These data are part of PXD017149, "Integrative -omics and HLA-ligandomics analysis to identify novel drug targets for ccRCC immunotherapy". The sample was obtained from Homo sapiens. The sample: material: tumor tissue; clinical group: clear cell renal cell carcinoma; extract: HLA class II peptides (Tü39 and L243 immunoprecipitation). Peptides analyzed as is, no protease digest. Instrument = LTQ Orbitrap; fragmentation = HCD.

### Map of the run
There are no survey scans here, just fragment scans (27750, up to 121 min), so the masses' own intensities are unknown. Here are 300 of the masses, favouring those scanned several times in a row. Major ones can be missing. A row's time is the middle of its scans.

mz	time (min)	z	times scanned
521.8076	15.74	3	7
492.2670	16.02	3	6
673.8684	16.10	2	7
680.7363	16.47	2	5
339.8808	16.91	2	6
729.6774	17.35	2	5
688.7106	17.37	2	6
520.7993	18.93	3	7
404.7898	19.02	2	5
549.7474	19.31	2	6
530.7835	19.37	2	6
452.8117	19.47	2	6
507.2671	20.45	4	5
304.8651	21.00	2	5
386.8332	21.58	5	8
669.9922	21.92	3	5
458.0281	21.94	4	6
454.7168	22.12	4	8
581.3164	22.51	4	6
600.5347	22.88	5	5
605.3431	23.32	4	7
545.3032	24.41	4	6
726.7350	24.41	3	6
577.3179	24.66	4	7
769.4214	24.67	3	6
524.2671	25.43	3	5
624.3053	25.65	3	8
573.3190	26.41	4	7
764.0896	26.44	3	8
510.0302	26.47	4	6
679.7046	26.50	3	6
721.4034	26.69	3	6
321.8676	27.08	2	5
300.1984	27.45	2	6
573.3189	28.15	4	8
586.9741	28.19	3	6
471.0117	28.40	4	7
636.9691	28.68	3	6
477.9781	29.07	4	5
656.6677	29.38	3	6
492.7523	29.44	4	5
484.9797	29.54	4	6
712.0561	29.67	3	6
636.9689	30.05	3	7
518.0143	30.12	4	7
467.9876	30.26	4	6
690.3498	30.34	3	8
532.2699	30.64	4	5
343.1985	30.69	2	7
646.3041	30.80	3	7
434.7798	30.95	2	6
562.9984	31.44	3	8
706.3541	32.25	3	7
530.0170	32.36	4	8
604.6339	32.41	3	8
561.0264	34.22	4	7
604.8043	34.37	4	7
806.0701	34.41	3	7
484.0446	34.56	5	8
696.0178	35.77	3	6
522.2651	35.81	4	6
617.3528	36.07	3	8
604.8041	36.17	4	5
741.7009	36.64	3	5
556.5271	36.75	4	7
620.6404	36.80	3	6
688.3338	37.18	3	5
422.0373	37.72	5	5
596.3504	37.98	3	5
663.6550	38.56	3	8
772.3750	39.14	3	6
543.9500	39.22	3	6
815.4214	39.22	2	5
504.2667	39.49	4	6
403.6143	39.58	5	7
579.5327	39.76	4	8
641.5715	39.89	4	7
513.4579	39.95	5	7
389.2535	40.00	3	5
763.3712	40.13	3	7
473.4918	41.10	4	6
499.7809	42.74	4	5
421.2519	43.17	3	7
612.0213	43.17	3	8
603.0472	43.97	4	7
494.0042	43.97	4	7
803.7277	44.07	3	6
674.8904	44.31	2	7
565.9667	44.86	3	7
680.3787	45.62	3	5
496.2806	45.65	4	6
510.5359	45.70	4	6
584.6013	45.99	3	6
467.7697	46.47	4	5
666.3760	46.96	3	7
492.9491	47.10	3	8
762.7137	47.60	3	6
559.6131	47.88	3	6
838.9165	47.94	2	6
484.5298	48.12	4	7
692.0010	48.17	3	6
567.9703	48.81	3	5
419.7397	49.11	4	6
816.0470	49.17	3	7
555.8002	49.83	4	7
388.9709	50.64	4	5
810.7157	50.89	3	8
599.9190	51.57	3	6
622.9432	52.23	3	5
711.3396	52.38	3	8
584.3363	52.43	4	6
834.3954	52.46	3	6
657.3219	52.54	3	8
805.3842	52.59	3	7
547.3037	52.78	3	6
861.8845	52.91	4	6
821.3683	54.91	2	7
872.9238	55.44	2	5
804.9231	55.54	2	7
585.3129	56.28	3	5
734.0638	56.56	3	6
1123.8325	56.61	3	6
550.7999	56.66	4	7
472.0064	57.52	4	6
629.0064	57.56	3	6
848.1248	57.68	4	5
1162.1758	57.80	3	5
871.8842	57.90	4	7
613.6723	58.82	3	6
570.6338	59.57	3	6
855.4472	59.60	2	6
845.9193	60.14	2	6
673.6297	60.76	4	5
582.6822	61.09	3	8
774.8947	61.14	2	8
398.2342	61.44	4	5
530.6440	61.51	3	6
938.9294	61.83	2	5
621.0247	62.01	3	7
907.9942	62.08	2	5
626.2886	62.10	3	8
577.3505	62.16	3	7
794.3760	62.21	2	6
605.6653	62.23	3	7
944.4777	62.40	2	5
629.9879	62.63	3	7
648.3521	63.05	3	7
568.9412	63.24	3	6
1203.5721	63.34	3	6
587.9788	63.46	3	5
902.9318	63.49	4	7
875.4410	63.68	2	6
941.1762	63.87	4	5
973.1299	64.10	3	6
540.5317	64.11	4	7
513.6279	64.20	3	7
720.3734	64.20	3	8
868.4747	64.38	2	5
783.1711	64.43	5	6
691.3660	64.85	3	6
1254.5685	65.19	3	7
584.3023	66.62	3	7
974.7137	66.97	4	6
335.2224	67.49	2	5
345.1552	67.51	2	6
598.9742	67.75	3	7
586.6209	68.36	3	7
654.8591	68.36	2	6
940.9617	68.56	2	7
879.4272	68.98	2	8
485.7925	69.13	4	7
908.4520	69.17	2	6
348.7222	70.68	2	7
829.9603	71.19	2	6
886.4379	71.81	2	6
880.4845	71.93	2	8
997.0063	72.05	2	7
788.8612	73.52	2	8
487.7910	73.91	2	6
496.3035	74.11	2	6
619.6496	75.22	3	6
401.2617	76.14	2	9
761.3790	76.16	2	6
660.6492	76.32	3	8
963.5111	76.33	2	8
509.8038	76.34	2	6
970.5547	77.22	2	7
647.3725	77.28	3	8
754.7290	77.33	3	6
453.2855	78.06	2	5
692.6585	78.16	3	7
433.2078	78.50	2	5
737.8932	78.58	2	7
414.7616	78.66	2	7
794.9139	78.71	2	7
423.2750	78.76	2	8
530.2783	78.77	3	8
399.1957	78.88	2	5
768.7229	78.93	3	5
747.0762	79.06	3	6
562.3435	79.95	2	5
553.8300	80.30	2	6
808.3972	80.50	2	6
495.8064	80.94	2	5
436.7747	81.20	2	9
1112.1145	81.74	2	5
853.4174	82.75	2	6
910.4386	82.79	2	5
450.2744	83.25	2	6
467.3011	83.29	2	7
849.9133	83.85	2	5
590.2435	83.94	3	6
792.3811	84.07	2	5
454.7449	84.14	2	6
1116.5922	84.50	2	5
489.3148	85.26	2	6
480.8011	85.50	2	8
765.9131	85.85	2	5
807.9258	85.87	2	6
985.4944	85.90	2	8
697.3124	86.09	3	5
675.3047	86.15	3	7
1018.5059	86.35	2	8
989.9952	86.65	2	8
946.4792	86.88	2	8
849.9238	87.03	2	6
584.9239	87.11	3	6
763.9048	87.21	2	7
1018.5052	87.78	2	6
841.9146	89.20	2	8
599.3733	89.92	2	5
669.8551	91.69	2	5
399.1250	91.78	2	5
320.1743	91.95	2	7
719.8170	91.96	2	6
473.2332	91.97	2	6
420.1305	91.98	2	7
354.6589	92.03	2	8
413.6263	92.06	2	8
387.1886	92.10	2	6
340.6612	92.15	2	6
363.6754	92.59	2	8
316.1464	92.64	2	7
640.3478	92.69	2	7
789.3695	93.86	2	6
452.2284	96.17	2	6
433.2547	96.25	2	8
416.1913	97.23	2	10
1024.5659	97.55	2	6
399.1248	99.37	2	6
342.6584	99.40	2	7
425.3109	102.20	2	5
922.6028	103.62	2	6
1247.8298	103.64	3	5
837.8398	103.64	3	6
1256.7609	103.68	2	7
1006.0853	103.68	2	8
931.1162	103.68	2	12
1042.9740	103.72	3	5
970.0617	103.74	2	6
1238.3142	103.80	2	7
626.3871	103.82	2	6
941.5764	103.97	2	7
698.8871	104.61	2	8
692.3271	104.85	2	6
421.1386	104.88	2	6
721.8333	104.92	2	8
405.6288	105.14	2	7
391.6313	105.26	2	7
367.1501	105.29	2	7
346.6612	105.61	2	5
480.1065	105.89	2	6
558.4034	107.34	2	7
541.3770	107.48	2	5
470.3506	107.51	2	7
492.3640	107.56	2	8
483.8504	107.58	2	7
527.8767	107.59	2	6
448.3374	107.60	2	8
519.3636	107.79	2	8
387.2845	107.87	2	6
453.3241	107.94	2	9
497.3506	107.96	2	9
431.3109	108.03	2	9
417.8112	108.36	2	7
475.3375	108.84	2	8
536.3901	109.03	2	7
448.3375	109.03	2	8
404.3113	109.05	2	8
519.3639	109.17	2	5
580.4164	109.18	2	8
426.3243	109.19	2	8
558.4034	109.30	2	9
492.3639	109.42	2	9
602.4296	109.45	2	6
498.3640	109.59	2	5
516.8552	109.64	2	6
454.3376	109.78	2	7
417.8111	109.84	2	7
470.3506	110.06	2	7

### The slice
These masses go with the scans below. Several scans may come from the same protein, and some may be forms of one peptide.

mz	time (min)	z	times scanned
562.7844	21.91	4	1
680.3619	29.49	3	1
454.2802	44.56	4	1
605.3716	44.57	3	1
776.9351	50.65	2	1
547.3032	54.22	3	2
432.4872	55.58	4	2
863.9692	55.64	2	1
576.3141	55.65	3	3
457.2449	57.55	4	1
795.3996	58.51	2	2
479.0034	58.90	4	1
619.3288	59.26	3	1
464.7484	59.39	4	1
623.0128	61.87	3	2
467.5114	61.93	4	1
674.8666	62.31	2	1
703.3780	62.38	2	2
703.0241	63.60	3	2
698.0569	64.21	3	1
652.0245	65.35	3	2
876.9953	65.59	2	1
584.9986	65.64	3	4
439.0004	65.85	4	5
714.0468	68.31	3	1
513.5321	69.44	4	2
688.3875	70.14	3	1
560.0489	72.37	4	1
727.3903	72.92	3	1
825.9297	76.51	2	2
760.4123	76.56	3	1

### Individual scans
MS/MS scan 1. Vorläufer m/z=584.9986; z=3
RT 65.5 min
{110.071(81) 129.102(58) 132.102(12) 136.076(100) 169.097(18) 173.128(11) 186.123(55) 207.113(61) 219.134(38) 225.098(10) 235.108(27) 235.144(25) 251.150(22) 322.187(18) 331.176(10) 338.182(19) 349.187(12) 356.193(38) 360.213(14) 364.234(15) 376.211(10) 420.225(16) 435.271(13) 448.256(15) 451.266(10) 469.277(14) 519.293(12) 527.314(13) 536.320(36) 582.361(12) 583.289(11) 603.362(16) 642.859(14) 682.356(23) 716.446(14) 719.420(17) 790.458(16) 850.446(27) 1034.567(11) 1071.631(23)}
Annotation:
imm(Y) 136.08
imm(H) 110.07
a2 207.11
internal-GK 186.12
y3 356.19
y2 219.13
y10++ 536.32
b8 850.45
b2 235.11
y4++ 235.14
y10 1071.63
b6 682.36
internal-HL 251.15
y3-H2O 338.18
internal-PA 169.10
internal-IAH 322.19
y6 719.42
b4 420.23
internal-PAIAHL 603.36
y7 790.46
internal-HLI 364.23
internal-GKYV 448.26
y6++ 360.21
y4 469.28
b12++ 642.86
internal-IAHL 435.27
y10-H2O++ 527.31
y5 582.36
y1 132.10
internal-GKY 349.19
b10 1034.57
b5 583.29
y4-H2O 451.27
internal-HS 225.10
Matches:
#1 YAGKYVPAIAHLIHSL [0.99]

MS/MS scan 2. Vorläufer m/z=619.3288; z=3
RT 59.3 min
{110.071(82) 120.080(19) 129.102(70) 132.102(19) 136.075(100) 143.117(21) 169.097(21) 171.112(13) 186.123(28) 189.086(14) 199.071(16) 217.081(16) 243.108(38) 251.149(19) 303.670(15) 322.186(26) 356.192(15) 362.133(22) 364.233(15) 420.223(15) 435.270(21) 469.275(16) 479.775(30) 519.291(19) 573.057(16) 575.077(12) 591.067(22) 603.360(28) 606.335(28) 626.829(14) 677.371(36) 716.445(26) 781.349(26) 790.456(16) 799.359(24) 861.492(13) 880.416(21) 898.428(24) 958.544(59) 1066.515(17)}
Annotation:
imm(Y) 136.08
imm(H) 110.07
y9 958.54
y2 243.11
y6 677.37
y9++ 479.78
internal-PAIAHL 603.36
y5 606.34
internal-GK 186.12
internal-IAH 322.19
b7-H2O 781.35
b8 898.43
b7 799.36
b3-H2O 362.13
internal-PA 169.10
b8-H2O 880.42
internal-IAHL 435.27
internal-HL 251.15
b10 1066.52
y7 790.46
y4 469.28
b2 217.08
b2-H2O 199.07
y3 356.19
internal-YAGK 420.22
y5++ 303.67
internal-HLI 364.23
a2 189.09
y8 861.49
Matches:
#1 ESYAGKYVPAIAHLIHS [0.99]

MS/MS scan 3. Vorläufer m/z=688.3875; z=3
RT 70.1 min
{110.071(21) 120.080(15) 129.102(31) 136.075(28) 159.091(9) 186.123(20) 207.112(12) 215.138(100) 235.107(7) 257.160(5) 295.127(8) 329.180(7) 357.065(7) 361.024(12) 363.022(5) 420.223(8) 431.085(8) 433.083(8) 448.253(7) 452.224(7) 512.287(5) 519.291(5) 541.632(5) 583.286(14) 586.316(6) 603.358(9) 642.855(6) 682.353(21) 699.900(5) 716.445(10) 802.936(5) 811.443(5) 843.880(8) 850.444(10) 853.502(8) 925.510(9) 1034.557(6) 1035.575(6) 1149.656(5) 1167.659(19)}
Against scan 1, this peptide measures about 310.17 Da heavier. Recurring here: that scan's b2, b4, b5, b6, b8, b10 and b12++.
Annotation:
y2 215.14
imm(Y) 136.08
b6 682.35
imm(H) 110.07
internal-GK 186.12
b5 583.29
a2 207.11
b8 850.44
internal-PAIAHL 603.36
b4 420.22
b2 235.11
y3 329.18
internal-GKYV 448.25
internal-HSLN 452.22
b11++ 586.32
b10 1034.56
b12++ 642.86
b15++ 811.44
b15-NH3++ 802.94
internal-AGK 257.16
Matches:
#1 YAGKYVPAIAHLIHSLNPV [0.99]

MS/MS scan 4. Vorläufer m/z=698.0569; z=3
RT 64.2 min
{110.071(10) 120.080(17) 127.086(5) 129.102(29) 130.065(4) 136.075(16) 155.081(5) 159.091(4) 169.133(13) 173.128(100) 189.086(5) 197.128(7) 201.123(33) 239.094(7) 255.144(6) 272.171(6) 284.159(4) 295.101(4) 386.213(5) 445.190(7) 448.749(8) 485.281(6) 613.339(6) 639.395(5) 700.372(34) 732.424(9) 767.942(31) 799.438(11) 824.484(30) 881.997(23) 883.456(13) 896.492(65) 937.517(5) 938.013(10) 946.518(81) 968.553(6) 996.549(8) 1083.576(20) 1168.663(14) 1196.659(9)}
Annotation:
a2 173.13
y17++ 946.52
y8 896.49
y6 700.37
b2 201.12
y14++ 767.94
y15++ 824.48
y16++ 882.00
b10 1083.58
a11 1168.66
internal-PV-CO 169.13
y7 799.44
y17-NH3++ 938.01
y13++ 732.42
b11 1196.66
y8++ 448.75
b4 445.19
internal-PV 197.13
y2-NH3 255.14
y4 485.28
y5 613.34
y2 272.17
y17-H2O++ 937.52
y3 386.21
internal-PVS 284.16
Matches:
#1 TVEDIAARLNIPVSQVNPR [0.99]

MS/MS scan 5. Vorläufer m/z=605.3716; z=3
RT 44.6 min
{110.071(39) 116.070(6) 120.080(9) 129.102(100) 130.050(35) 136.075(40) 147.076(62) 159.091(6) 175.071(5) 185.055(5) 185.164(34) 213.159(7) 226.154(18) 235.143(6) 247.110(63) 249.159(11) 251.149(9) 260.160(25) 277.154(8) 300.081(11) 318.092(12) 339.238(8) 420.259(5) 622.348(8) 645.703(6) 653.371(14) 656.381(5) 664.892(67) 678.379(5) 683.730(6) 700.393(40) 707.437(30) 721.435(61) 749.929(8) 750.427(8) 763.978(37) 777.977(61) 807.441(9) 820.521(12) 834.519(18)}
Annotation:
b11++ 664.89
y1 147.08
b12++ 721.44
b13++ 777.98
imm(Y) 136.08
y1-NH3 130.05
internal-IV-CO 185.16
y2 260.16
b14++ 834.52
internal-IV 213.16
b11-NH3++ 656.38
Matches:
#1 KRRKIVTYPGELLLQ [0.90]

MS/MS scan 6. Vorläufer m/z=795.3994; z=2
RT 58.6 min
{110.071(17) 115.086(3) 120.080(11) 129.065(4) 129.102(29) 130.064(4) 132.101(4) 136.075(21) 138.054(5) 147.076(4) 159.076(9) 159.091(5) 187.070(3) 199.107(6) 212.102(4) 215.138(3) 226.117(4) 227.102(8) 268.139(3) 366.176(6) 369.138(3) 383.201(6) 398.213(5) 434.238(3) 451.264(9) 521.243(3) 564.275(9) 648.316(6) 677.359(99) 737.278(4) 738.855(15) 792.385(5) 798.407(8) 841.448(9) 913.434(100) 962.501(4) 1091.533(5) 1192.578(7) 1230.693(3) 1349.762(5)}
Annotation:
b8 913.43
y5 677.36
imm(Y) 136.08
y3 451.26
internal-TG 159.08
b7 798.41
internal-PE 227.10
y10 1192.58
b11++ 648.32
internal-PE-CO 199.11
internal-PER 383.20
b3 398.21
y9 1091.53
y6 792.39
y1 132.10
y3-NH3 434.24
Matches:
#1 [+42.0106]-AQRTGLEDPERYL [0.99]

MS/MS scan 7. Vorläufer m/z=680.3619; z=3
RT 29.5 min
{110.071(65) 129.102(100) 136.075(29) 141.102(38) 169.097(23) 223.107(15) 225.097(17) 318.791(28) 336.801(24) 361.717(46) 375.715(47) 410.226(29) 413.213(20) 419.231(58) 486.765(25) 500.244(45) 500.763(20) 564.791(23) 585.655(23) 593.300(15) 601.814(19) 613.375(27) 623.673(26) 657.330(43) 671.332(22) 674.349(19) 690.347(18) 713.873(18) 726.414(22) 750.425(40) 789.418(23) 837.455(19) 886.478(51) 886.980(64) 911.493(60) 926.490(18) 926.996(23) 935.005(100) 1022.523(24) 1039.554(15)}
Annotation:
y1-H2O 129.10
imm(H) 110.07
y8 911.49
b7++ 419.23
b6++ 375.72
y4 500.24
b11++ 657.33
b6 750.43
b7-H2O++ 410.23
imm(Y) 136.08
y9-NH3 1022.52
b9++ 564.79
y6 726.41
y3 413.21
b8++ 500.76
y10++ 601.81
b7 837.46
parent-H2O+++ 674.35
b12++ 713.87
internal-HS 225.10
y9 1039.55
b10++ 593.30
Matches:
#1 LERTIHSYQGQIISHEK [0.99]

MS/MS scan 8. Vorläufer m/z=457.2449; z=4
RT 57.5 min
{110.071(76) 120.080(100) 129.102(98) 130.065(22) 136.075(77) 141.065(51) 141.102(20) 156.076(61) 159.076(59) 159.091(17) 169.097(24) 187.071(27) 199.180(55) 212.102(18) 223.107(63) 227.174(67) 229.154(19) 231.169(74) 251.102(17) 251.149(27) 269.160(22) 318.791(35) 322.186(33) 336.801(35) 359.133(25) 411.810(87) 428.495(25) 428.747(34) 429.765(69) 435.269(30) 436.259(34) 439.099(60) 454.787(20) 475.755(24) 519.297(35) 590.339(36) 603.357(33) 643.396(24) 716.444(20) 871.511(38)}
Annotation:
imm(Y) 136.08
imm(H) 110.07
y1 156.08
a2 159.08
y8 871.51
y5 590.34
y4 519.30
y8++ 436.26
internal-IAH 322.19
internal-PAIAHL 603.36
internal-IAHL 435.27
b2 187.07
y2-H2O 251.15
y2 269.16
Matches:
#1 GESYAGKYVPAIAHLIH [0.90]

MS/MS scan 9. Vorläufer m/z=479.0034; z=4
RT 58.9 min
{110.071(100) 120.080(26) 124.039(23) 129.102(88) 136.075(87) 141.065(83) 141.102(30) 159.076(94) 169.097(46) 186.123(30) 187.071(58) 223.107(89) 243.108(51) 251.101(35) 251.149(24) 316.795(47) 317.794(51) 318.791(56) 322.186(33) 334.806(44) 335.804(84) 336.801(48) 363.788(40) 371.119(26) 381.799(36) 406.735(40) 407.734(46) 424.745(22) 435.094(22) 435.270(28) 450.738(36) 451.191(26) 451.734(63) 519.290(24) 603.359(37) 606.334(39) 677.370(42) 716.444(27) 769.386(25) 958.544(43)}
Relative to scan 2, this peptide measures about 57.02 Da heavier. Shared peaks include scan 2's y2, y5, y6 and y9.
Annotation:
imm(H) 110.07
a2 159.08
imm(Y) 136.08
b2 187.07
y2 243.11
y9 958.54
y6 677.37
y5 606.33
internal-PAIAHL 603.36
internal-IAH 322.19
internal-IAHL 435.27
Matches:
#1 GESYAGKYVPAIAHLIHS [0.90]

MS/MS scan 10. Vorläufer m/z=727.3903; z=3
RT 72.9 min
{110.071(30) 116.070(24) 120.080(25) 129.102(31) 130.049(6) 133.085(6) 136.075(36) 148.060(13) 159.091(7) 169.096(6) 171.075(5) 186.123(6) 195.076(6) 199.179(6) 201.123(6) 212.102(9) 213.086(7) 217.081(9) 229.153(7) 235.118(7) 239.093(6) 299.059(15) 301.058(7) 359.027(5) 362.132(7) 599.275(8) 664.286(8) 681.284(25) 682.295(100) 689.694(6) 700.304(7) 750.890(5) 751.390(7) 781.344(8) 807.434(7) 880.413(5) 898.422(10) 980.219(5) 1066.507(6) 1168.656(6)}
Compared with scan 2, this peptide measures about 324.18 Da heavier. Shared peaks include that scan's b2, b8 and b10.
Annotation:
imm(Y) 136.08
imm(H) 110.07
y1 116.07
b8 898.42
b2 217.08
y2-H2O 212.10
b7-H2O 781.34
b3-H2O 362.13
b14++ isotope 751.39
b15++ 807.43
y2-NH3 213.09
b10 1066.51
b8-H2O 880.41
b14++ 750.89
Matches:
#1 ESYAGKYVPAIAHLIHSLNP [0.90]

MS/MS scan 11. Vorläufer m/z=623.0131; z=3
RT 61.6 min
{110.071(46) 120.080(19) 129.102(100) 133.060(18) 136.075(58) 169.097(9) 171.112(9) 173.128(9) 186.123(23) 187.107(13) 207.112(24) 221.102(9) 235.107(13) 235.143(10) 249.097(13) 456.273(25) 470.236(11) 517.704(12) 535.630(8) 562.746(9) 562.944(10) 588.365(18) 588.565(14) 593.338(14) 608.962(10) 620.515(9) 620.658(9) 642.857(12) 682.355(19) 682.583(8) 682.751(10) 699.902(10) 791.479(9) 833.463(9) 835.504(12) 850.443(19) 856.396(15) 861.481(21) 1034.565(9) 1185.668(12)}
Relative to scan 1, this peptide measures about 114.04 Da heavier. Shared peaks include scan 1's b2, b6, b8, b10 and b12++. Moved by the same mass, divided by the ion's charge: that scan's y3 to 470.24 (y4 here), y6 to 833.46 (y7 here), y10 to 1185.67 (y11 here), y10++ to 593.34 (y11++ here).
Annotation:
imm(Y) 136.08
imm(H) 110.07
a2 207.11
b6 682.36
b8 850.44
y1 133.06
y11++ 593.34
b2 235.11
b12++ 642.86
y11 1185.67
y4 470.24
b10 1034.57
y7 833.46
Matches:
#1 YAGKYVPAIAHLIHSLN [0.90]

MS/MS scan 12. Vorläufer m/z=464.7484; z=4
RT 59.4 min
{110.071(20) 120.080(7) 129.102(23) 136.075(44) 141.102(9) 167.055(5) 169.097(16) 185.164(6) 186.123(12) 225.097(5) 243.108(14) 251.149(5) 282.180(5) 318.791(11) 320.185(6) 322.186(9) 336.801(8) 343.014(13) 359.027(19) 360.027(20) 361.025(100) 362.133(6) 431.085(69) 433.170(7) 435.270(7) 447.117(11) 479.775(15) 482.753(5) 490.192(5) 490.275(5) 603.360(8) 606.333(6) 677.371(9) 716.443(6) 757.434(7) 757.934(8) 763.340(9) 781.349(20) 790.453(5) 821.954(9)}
The same neutral mass as scan 2, in a different charge state and at about the same time. Shared peaks include that scan's y2, y5, y6, y7 and y9++.
Annotation:
imm(Y) 136.08
b7-H2O 781.35
imm(H) 110.07
y9++ 479.78
y2 243.11
internal-IAH 322.19
y6 677.37
internal-PAIAHL 603.36
b4-H2O 433.17
internal-IAHL 435.27
y5 606.33
b3-H2O 362.13
y9+++ 320.19
b5-H2O 490.19
internal-PAI 282.18
internal-PAIAH 490.28
y7 790.45
y2-H2O 225.10
Matches:
#1 ESYAGKYVPAIAHLIHS [0.90]

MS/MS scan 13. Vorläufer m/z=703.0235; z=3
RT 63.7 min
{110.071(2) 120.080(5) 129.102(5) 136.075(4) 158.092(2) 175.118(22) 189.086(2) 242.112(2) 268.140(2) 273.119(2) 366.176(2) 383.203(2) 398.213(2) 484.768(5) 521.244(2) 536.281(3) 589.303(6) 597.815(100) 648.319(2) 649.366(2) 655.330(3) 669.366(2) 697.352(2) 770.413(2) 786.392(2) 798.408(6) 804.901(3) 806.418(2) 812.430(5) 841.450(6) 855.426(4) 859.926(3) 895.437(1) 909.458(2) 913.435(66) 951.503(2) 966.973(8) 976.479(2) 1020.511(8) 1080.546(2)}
Compared with scan 6, the neutral mass is about 517.26 Da heavier. The peaks in common include that scan's b3, b7, b8 and b11++. Moved by the same mass: scan 6's y1 to 649.37 (y5 here).
Annotation:
y9++ 597.82
b8 913.44
y1 175.12
b16++ 966.97
y9-NH3++ 589.30
b7 798.41
y6 812.43
y7++ 484.77
imm(F) 120.08
y14++ 855.43
imm(Y) 136.08
y10++ 655.33
b14++ 859.93
y4 536.28
y13++ 804.90
y5 649.37
y2-NH3 273.12
b3 398.21
parent-NH3+++ 697.35
b6 669.37
internal-PERYLF 806.42
b13++ 786.39
a7 770.41
b11++ 648.32
y1-NH3 158.09
b2 242.11
b15++ 909.46
y8-NH3 1080.55
y7-NH3 951.50
internal-PER 383.20
Matches:
#1 [+42.0106]-AQRTGLEDPERYLFVDR [0.99]

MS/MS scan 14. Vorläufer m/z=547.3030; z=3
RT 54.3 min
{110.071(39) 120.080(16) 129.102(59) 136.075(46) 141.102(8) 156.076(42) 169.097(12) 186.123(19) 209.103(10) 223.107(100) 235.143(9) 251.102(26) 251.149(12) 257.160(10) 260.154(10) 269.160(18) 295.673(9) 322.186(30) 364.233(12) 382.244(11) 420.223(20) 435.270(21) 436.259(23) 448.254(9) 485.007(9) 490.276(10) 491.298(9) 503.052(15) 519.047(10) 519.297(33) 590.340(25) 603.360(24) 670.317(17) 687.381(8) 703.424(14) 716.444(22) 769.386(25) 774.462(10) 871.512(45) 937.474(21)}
Relative to scan 8, the neutral mass is about 186.06 Da lighter. Shared peaks include scan 8's y1, y2, y4, y5, y8 and y8++.
Annotation:
a2 223.11
imm(Y) 136.08
y8 871.51
y1 156.08
imm(H) 110.07
y4 519.30
internal-IAH 322.19
b2 251.10
y5 590.34
b7 769.39
internal-PAIAHL 603.36
y8++ 436.26
internal-IAHL 435.27
b9 937.47
internal-YAGK 420.22
internal-GK 186.12
y2 269.16
b6 670.32
y6 703.42
internal-PA 169.10
y3-H2O 364.23
y2-H2O 251.15
y3 382.24
y4++ 260.15
internal-PAIAH 490.28
internal-AGK 257.16
internal-AH 209.10
y7 774.46
internal-GKYV 448.25
y5++ 295.67
internal-PA-CO 141.10
Matches:
#1 SYAGKYVPAIAHLIH [0.99]

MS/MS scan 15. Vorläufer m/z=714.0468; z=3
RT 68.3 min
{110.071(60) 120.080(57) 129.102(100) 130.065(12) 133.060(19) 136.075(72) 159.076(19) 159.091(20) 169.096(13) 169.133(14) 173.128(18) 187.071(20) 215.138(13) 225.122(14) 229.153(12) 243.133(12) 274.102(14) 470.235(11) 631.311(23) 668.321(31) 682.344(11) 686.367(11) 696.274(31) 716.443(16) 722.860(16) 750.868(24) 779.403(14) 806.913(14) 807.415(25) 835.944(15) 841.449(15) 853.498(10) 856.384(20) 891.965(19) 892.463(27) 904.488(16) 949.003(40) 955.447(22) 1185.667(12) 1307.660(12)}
Relative to scan 9, this peptide measures about 227.13 Da heavier. The peaks in common include scan 9's b2. Moved by the same mass: that scan's y2 to 470.24 (y4 here), y6 to 904.49 (y8 here), y9 to 1185.67 (y11 here).
Annotation:
imm(Y) 136.08
imm(H) 110.07
b9 955.45
b8 856.38
b2 187.07
a2 159.08
y1 133.06
b14++ 722.86
y8 904.49
b16++ 835.94
b15++ 779.40
b3 274.10
y11 1185.67
b13 1307.66
y4 470.24
Matches:
#1 GESYAGKYVPAIAHLIHSLN [0.99]

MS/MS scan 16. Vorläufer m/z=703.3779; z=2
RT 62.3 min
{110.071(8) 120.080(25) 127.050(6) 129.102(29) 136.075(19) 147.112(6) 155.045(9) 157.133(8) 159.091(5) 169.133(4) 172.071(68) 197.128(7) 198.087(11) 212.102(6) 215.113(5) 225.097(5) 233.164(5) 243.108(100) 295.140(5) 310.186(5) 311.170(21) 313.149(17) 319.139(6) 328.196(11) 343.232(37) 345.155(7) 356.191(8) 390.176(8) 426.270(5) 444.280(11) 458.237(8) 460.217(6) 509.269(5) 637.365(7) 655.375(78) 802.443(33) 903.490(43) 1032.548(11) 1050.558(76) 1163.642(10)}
Annotation:
b3 243.11
y6 655.38
y9 1050.56
b2 172.07
y8 903.49
y3 343.23
y7 802.44
y1-H2O 129.10
imm(F) 120.08
internal-PNT 313.15
y9-H2O 1032.55
y4 444.28
a4 328.20
y10 1163.64
b2-NH3 155.05
b4 356.19
y6-H2O 637.37
internal-PV 197.13
internal-PN 212.10
y1 147.11
internal-TFPN 460.22
internal-PNT-H2O 295.14
a3 215.11
b3-H2O 225.10
internal-PNTPV 509.27
y4-H2O 426.27
internal-PV-CO 169.13
Matches:
#1 GNAIFTFPNTPVK [0.99]

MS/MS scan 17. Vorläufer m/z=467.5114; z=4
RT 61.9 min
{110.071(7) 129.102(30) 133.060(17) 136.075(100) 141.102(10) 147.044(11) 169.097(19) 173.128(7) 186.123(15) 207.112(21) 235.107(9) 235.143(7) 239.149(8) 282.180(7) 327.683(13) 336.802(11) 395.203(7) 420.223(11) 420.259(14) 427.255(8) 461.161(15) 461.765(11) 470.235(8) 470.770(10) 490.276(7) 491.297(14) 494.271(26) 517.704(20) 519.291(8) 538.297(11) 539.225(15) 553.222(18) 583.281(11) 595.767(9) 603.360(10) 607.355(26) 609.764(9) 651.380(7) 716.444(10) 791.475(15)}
The same neutral mass as scan 11, at another charge and at about the same time. Shared peaks include scan 11's b2, y1 and y4.
Annotation:
imm(Y) 136.08
a2 207.11
y1 133.06
b4 420.22
b5 583.28
internal-PAIAHL 603.36
b2 235.11
y4 470.24
internal-PAI 282.18
internal-PAIAH 490.28
imm(H) 110.07
Matches:
#1 YAGKYVPAIAHLIHSLN [0.90]

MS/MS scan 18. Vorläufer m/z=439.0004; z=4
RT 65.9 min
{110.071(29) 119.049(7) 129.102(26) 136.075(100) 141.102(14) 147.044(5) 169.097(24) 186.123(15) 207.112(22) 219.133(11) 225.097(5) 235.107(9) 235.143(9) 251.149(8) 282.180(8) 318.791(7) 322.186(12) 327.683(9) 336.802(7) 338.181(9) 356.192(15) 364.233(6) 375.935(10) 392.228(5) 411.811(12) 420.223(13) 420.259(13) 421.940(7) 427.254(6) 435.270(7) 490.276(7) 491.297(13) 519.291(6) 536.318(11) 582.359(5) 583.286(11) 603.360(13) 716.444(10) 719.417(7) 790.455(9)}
The same neutral mass as scan 1, at another charge and at about the same time. The peaks in common include that scan's b5, y2, y3, y4++, y5, y6, y7 and y10++.
Annotation:
imm(Y) 136.08
imm(H) 110.07
internal-PA 169.10
a2 207.11
internal-GK 186.12
y3 356.19
internal-PA-CO 141.10
internal-PAIAHL 603.36
b4 420.22
internal-IAH 322.19
y10++ 536.32
b5 583.29
y2 219.13
y3-H2O 338.18
y7 790.46
y4++ 235.14
b2 235.11
internal-HL 251.15
internal-PAI 282.18
internal-IAHL 435.27
internal-PAIAH 490.28
y6 719.42
internal-HLI 364.23
a4 392.23
y5 582.36
internal-HS 225.10
Matches:
#1 YAGKYVPAIAHLIHSL [0.99]

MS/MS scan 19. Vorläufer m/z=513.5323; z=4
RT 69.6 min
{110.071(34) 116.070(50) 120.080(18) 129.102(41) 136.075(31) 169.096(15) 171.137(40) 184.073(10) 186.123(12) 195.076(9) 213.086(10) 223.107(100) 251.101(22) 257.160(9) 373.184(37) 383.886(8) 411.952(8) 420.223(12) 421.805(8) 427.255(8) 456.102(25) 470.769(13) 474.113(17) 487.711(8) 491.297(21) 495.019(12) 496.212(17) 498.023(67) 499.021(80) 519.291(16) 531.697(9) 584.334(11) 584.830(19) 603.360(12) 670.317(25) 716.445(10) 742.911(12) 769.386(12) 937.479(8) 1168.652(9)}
Against scan 10, this peptide measures about 129.05 Da lighter. The peaks in common include scan 10's y1. Moved by the same mass, divided by the ion's charge: scan 10's b8 to 769.39 (b7 here), b10 to 937.48 (b9 here), b15++ to 742.91 (b14++ here).
Annotation:
a2 223.11
y1 116.07
imm(H) 110.07
imm(Y) 136.08
b6 670.32
b2 251.10
y11-NH3++ 584.83
internal-PA 169.10
b12+++ 420.22
internal-PAIAHL 603.36
b7 769.39
internal-GK 186.12
b14++ 742.91
y11-H2O++ 584.33
y2-NH3 213.09
y11-NH3 1168.65
internal-AGK 257.16
b9 937.48
Matches:
#1 SYAGKYVPAIAHLIHSLNP [0.90]

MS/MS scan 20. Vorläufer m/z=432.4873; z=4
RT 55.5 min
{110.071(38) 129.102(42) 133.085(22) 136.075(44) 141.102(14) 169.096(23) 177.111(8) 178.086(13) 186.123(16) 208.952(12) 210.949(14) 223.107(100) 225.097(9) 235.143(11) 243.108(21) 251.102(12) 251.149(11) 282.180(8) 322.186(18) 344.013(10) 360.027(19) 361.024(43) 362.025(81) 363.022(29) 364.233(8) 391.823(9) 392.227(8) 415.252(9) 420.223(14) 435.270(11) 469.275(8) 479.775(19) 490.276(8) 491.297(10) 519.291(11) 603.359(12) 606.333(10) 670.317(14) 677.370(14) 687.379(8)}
Against scan 14, this peptide measures about 87.03 Da heavier. The peaks in common include that scan's b2 and b6. Shifted by that mass, divided by the ion's charge: that scan's y1 to 243.11 (y2 here), y3 to 469.28 (y4 here), y4 to 606.33 (y5 here), y5 to 677.37 (y6 here), y8++ to 479.78 (y9++ here).
Annotation:
a2 223.11
imm(Y) 136.08
imm(H) 110.07
y2 243.11
y9++ 479.78
internal-IAH 322.19
y6 677.37
b12+++ 420.22
b6 670.32
internal-PAIAHL 603.36
b2 251.10
y4++ 235.14
internal-IAHL 435.27
y5 606.33
y2-H2O 225.10
internal-PAI 282.18
internal-PAIAH 490.28
internal-HLI 364.23
y4 469.28
Matches:
#1 SYAGKYVPAIAHLIHS [0.90]

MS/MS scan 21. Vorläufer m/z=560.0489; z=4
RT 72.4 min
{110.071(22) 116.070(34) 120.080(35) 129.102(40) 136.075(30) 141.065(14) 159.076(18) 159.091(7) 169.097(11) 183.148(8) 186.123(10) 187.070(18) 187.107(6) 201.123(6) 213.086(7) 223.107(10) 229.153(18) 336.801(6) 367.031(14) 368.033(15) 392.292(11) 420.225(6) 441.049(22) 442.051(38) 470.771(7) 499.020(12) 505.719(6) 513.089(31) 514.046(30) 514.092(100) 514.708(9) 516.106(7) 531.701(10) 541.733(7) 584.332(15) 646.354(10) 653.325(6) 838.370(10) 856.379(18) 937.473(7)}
Annotation:
y1 116.07
imm(Y) 136.08
imm(H) 110.07
b8 856.38
a2 159.08
b2 187.07
y11-H2O++ 584.33
b8-H2O 838.37
y2-NH3 213.09
internal-YAGK 420.23
Matches:
#1 GESYAGKYVPAIAHLIHSLNP [0.60]

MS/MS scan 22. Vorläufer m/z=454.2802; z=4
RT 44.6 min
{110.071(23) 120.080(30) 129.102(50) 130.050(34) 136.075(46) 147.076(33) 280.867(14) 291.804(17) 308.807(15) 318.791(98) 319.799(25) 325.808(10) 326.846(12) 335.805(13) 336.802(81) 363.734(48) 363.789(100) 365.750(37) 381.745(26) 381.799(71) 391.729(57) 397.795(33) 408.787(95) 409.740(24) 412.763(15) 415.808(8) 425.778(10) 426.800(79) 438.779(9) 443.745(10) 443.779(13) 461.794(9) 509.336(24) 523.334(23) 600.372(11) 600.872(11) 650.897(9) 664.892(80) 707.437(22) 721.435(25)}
The same neutral mass as scan 5, in a different charge state and at about the same time. Recurring here: that scan's b11++, b12++ and y1.
Annotation:
b11++ 664.89
imm(Y) 136.08
y1-NH3 130.05
y1 147.08
b12++ 721.44
b8++ 523.33
b10++ isotope 600.87
b10++ 600.37
Matches:
#1 KRRKIVTYPGELLLQ [0.90]

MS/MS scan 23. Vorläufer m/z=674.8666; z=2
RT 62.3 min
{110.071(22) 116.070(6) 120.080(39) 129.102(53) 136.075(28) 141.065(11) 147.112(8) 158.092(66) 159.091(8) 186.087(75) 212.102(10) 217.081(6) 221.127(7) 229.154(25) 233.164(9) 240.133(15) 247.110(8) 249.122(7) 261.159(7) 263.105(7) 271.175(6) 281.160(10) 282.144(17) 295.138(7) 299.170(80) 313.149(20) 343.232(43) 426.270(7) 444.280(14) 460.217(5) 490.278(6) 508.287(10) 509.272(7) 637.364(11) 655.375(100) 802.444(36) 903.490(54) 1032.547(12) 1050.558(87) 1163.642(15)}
Compared with scan 16, the neutral mass is about 57.02 Da lighter. Shared peaks include that scan's y1, y3, y4, y6, y7, y8, y9 and y10. Moved by the same mass: that scan's b3 to 186.09 (b2 here), b4 to 299.17 (b3 here).
Annotation:
y6 655.38
y9 1050.56
b3 299.17
b2 186.09
a2 158.09
y8 903.49
y1-H2O 129.10
y3 343.23
imm(F) 120.08
y7 802.44
y2-NH3 229.15
internal-PNT 313.15
b3-NH3 282.14
y10 1163.64
y4 444.28
y9-H2O 1032.55
y6-H2O 637.36
b3-H2O 281.16
internal-PN 212.10
internal-IF-CO 233.16
y1 147.11
internal-IFTF 509.27
internal-IF 261.16
y4-H2O 426.27
internal-PNT-H2O 295.14
internal-FT-CO 221.13
internal-FT 249.12
a3 271.18
internal-TFPN 460.22
Matches:
#1 NAIFTFPNTPVK [0.99]

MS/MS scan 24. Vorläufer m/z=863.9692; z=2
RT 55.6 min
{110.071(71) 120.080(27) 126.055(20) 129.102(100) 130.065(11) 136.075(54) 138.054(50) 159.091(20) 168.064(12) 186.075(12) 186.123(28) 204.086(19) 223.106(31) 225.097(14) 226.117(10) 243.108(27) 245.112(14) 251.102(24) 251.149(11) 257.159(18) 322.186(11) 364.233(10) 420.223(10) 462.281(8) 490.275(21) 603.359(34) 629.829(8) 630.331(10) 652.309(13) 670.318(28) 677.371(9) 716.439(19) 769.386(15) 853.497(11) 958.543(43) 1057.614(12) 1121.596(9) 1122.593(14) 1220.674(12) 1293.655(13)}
Same neutral mass as scan 20, at another charge and at about the same time. Recurring here: that scan's b2, b6, y2 and y6.
Annotation:
imm(H) 110.07
imm(Y) 136.08
y9 958.54
internal-PAIAHL 603.36
a2 223.11
internal-GK 186.12
b6 670.32
y2 243.11
b2 251.10
internal-PAIAH 490.28
internal-AGK 257.16
b7 769.39
y2-H2O 225.10
b6-H2O 652.31
y11 1220.67
y10 1057.61
internal-IAH 322.19
internal-HL 251.15
b12++ isotope 630.33
internal-HLI 364.23
internal-YAGK 420.22
b11 1121.60
y6 677.37
b12++ 629.83
Matches:
#1 SYAGKYVPAIAHLIHS [0.99]

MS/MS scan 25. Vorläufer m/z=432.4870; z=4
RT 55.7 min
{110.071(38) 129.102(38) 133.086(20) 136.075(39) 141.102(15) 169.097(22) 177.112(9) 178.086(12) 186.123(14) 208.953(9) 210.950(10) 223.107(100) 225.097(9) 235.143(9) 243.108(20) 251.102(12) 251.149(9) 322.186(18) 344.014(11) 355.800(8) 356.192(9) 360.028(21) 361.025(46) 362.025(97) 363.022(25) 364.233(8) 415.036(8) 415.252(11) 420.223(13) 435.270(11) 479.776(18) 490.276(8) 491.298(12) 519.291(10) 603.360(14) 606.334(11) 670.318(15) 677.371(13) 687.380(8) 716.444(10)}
The same precursor as scan 20 and at about the same time. The peaks in common include that scan's b2, b6, b12+++, y2, y4++, y5, y6 and y9++.
Annotation:
a2 223.11
imm(Y) 136.08
imm(H) 110.07
y2 243.11
internal-IAH 322.19
y9++ 479.78
b6 670.32
internal-PAIAHL 603.36
b12+++ 420.22
y6 677.37
b2 251.10
internal-IAHL 435.27
y5 606.33
y4++ 235.14
y2-H2O 225.10
y3 356.19
internal-PAIAH 490.28
internal-HLI 364.23
Matches:
#1 SYAGKYVPAIAHLIHS [0.99]

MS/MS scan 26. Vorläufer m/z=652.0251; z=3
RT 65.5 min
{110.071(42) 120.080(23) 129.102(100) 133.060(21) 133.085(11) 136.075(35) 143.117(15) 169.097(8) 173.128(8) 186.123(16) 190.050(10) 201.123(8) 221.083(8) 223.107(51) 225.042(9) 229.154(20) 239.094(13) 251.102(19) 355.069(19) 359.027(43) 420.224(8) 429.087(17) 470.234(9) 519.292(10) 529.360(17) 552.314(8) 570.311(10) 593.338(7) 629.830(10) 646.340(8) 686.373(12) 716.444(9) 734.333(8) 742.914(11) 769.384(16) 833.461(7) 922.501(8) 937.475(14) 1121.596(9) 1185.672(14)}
Relative to scan 11, the neutral mass is about 87.04 Da heavier. Recurring here: scan 11's y1, y4, y7, y11 and y11++. Shifted by that mass, divided by the ion's charge: scan 11's b6 to 769.38 (b7 here), b8 to 937.48 (b9 here), b10 to 1121.60 (b11 here), b12++ to 686.37 (b13++ here).
Annotation:
a2 223.11
imm(H) 110.07
imm(Y) 136.08
y1 133.06
b2 251.10
b7 769.38
internal-GK 186.12
y11 1185.67
b9 937.48
b13++ 686.37
b14++ 742.91
b12++ 629.83
b11 1121.60
y4 470.23
parent-NH3+++ 646.34
internal-YAGK 420.22
internal-SL 201.12
internal-PA 169.10
internal-SL-CO 173.13
y7 833.46
y11++ 593.34
Matches:
#1 SYAGKYVPAIAHLIHSLN [0.90]

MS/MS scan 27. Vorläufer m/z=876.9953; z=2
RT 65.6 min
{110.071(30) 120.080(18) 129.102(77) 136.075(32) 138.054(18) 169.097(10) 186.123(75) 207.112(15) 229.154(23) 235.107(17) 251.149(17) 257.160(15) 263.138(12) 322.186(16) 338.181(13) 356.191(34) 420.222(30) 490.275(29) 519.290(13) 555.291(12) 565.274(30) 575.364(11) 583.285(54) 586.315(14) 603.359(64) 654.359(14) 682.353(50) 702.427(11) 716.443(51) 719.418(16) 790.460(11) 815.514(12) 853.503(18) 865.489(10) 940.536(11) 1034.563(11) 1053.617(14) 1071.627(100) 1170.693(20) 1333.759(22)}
The same neutral mass as scan 1, at another charge and at about the same time. Shared peaks include that scan's b4, b5, b6, b10, y3, y6, y7 and y10.
Annotation:
y10 1071.63
internal-GK 186.12
internal-PAIAHL 603.36
b5 583.29
b6 682.35
y3 356.19
imm(Y) 136.08
imm(H) 110.07
b5-H2O 565.27
b4 420.22
internal-PAIAH 490.28
y12 1333.76
y11 1170.69
b2 235.11
internal-HL 251.15
y6 719.42
internal-IAH 322.19
a2 207.11
internal-AGK 257.16
a6 654.36
y10-H2O 1053.62
b11++ 586.32
y3-H2O 338.18
a5 555.29
internal-YV 263.14
y7 790.46
b10 1034.56
internal-PA 169.10
Matches:
#1 YAGKYVPAIAHLIHSL [0.99]

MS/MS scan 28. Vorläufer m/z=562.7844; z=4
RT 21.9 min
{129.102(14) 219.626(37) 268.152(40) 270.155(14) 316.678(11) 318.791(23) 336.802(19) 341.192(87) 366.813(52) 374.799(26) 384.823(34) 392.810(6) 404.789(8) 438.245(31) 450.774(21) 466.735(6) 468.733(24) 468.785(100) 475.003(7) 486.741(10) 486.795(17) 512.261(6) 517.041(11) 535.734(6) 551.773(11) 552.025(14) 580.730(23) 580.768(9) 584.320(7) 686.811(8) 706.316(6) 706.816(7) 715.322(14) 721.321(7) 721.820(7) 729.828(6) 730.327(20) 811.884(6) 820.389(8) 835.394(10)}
Annotation:
y9++ 486.74
Matches:
#1 KTAENFRALSTGEKGFGYKGS [0.35]

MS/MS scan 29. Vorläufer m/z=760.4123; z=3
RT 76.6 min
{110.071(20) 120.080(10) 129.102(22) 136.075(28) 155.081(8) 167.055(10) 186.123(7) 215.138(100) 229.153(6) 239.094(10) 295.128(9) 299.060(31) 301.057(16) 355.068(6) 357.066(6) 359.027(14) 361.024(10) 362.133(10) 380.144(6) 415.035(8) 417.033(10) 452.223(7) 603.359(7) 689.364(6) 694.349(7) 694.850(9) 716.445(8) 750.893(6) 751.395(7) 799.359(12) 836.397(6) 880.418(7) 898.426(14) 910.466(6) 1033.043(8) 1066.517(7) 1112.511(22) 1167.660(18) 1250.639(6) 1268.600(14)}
Against scan 10, this peptide measures about 99.07 Da heavier. Recurring here: that scan's b8, b10 and b14++. Shifted by that mass: scan 10's y1 to 215.14 (y2 here).
Annotation:
y2 215.14
imm(Y) 136.08
imm(H) 110.07
b8 898.43
b7 799.36
b3-H2O 362.13
b13++ isotope 694.85
b19++ 1033.04
internal-HSLN 452.22
b14++ isotope 751.40
b8-H2O 880.42
internal-GK 186.12
b10 1066.52
b13++ 694.35
internal-PAIAHL 603.36
b12 1250.64
b14++ 750.89
b3 380.14
Matches:
#1 ESYAGKYVPAIAHLIHSLNPV [0.90]

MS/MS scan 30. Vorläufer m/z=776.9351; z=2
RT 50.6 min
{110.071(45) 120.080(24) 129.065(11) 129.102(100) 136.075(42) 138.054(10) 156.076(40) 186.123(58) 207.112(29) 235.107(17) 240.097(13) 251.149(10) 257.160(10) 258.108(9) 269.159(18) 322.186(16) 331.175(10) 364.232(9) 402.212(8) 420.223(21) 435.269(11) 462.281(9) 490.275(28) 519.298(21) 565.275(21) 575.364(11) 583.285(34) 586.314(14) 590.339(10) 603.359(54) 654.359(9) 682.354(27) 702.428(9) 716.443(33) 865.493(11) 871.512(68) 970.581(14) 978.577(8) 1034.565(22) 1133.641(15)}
Compared with scan 14, the neutral mass is about 87.03 Da lighter. Recurring here: scan 14's y1, y2, y4, y5 and y8. Moved by the same mass: that scan's b6 to 583.29 (b5 here), b7 to 682.35 (b6 here).
Annotation:
y8 871.51
internal-GK 186.12
internal-PAIAHL 603.36
imm(H) 110.07
imm(Y) 136.08
y1 156.08
b5 583.29
a2 207.11
internal-PAIAH 490.28
b6 682.35
b10 1034.57
b4 420.22
y4 519.30
b5-H2O 565.28
y2 269.16
b2 235.11
internal-IAH 322.19
y10 1133.64
y9 970.58
b11++ 586.31
internal-AG 129.07
internal-IAHL 435.27
y2-H2O 251.15
internal-AGK 257.16
y5 590.34
a6 654.36
y3-H2O 364.23
b4-H2O 402.21
Matches:
#1 YAGKYVPAIAHLIH [0.99]

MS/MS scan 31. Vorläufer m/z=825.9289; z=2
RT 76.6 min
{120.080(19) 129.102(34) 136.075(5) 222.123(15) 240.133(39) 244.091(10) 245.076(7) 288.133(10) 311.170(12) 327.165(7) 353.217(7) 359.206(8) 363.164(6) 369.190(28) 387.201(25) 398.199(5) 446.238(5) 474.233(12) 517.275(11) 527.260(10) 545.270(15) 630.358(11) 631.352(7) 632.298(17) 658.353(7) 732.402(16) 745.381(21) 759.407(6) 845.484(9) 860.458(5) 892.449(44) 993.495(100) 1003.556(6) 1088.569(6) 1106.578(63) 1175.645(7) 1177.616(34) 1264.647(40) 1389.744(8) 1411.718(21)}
Annotation:
y8 993.50
y9 1106.58
y7 892.45
y11 1264.65
b2 240.13
y10 1177.62
b3-H2O 369.19
b3 387.20
y6 745.38
y12 1411.72
imm(F) 120.08
y5 632.30
b5 545.27
b2-H2O 222.12
b4 474.23
a6 630.36
a5 517.28
b5-H2O 527.26
y2-H2O 244.09
b12 1389.74
a3 359.21
b10 1175.65
b6 658.35
y2-NH3 245.08
y9-H2O 1088.57
b7 759.41
a4 446.24
Matches:
#1 [-17.0265]-QKFSALTFLRVDQD [0.99]

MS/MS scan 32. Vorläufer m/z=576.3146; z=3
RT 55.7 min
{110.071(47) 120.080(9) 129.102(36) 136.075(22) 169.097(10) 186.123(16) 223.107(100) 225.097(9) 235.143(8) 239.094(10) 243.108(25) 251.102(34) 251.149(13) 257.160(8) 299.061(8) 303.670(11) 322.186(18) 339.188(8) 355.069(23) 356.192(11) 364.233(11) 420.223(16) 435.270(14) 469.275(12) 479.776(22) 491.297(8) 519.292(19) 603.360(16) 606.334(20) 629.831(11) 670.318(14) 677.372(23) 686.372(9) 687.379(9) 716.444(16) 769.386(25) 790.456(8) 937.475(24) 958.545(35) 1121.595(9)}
Same neutral mass as scan 24, in a different charge state and at about the same time. Shared peaks include that scan's b2, b6, b7, b11, b12++, y2, y6 and y9.
Annotation:
a2 223.11
imm(H) 110.07
y9 958.55
b2 251.10
y2 243.11
b7 769.39
b9 937.48
y6 677.37
imm(Y) 136.08
y9++ 479.78
y5 606.33
internal-IAH 322.19
internal-YAGK 420.22
internal-GK 186.12
internal-PAIAHL 603.36
b6 670.32
internal-IAHL 435.27
internal-HL 251.15
y4 469.28
y3 356.19
internal-HLI 364.23
b12++ 629.83
y5++ 303.67
internal-PA 169.10
b13++ 686.37
b11 1121.60
y2-H2O 225.10
y4++ 235.14
internal-AGK 257.16
y7 790.46
y6++ 339.19
Matches:
#1 SYAGKYVPAIAHLIHS [0.99]

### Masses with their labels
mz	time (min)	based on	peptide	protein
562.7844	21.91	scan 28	KTAENFRALSTGEKGFGYKGS (only a guess)	-
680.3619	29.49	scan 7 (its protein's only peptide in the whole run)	LERTIHSYQGQIISHEK	MIA2 (rests on one peptide)
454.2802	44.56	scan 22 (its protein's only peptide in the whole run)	KRRKIVTYPGELLLQ	ABRACL (rests on one peptide)
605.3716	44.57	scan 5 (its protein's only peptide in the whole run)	KRRKIVTYPGELLLQ	ABRACL (rests on one peptide)
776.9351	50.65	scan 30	YAGKYVPAIAHLIH	CPVL
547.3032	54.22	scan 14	SYAGKYVPAIAHLIH	CPVL
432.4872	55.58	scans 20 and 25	SYAGKYVPAIAHLIHS	CPVL
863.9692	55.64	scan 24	SYAGKYVPAIAHLIHS	CPVL
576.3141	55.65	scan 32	SYAGKYVPAIAHLIHS	CPVL
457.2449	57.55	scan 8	GESYAGKYVPAIAHLIH	CPVL
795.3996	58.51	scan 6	[+42.0106]-AQRTGLEDPERYL	MYH10
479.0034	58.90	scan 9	GESYAGKYVPAIAHLIHS	CPVL
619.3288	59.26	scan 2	ESYAGKYVPAIAHLIHS	CPVL
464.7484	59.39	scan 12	ESYAGKYVPAIAHLIHS	CPVL
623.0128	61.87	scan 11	YAGKYVPAIAHLIHSLN	CPVL
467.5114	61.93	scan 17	YAGKYVPAIAHLIHSLN	CPVL
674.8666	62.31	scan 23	NAIFTFPNTPVK	SQOR
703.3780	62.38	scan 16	GNAIFTFPNTPVK	SQOR
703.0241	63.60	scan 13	[+42.0106]-AQRTGLEDPERYLFVDR	MYH10
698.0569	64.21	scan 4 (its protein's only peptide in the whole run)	TVEDIAARLNIPVSQVNPR	ATP1A1 (or a close relative) (rests on one peptide)
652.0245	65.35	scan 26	SYAGKYVPAIAHLIHSLN	CPVL
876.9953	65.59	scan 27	YAGKYVPAIAHLIHSL	CPVL
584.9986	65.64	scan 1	YAGKYVPAIAHLIHSL	CPVL
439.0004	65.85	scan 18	YAGKYVPAIAHLIHSL	CPVL
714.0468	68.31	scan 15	GESYAGKYVPAIAHLIHSLN	CPVL
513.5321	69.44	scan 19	SYAGKYVPAIAHLIHSLNP	CPVL
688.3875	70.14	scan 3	YAGKYVPAIAHLIHSLNPV	CPVL
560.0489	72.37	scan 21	GESYAGKYVPAIAHLIHSLNP (uncertain)	CPVL, if the peptide is right
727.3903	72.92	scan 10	ESYAGKYVPAIAHLIHSLNP	CPVL
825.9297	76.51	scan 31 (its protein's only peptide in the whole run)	[-17.0265]-QKFSALTFLRVDQD	SMOC2 (rests on one peptide)
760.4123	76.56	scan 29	ESYAGKYVPAIAHLIHSLNPV	CPVL

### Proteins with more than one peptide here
- Scans 1, 2, 3, 8, 9, 10, 11, 12, 14, 15, 17, 18, 19, 20, 24, 25, 26, 27, 29, 30 and 32: 14 peptides of Probable serine carboxypeptidase CPVL (CPVL, Q9H3G5). These scans cover residues 202-223 of its 476 residues. Scan 21 may belong here too.
- Scans 6 and 13: 2 peptides of Myosin-10 (MYH10, P35580). These scans cover residues 2-18 of its 1976 residues.
- Scans 16 and 23: 2 peptides of Sulfide:quinone oxidoreductase, mitochondrial (SQOR, Q9Y6N5). These scans cover residues 188-200 of its 450 residues.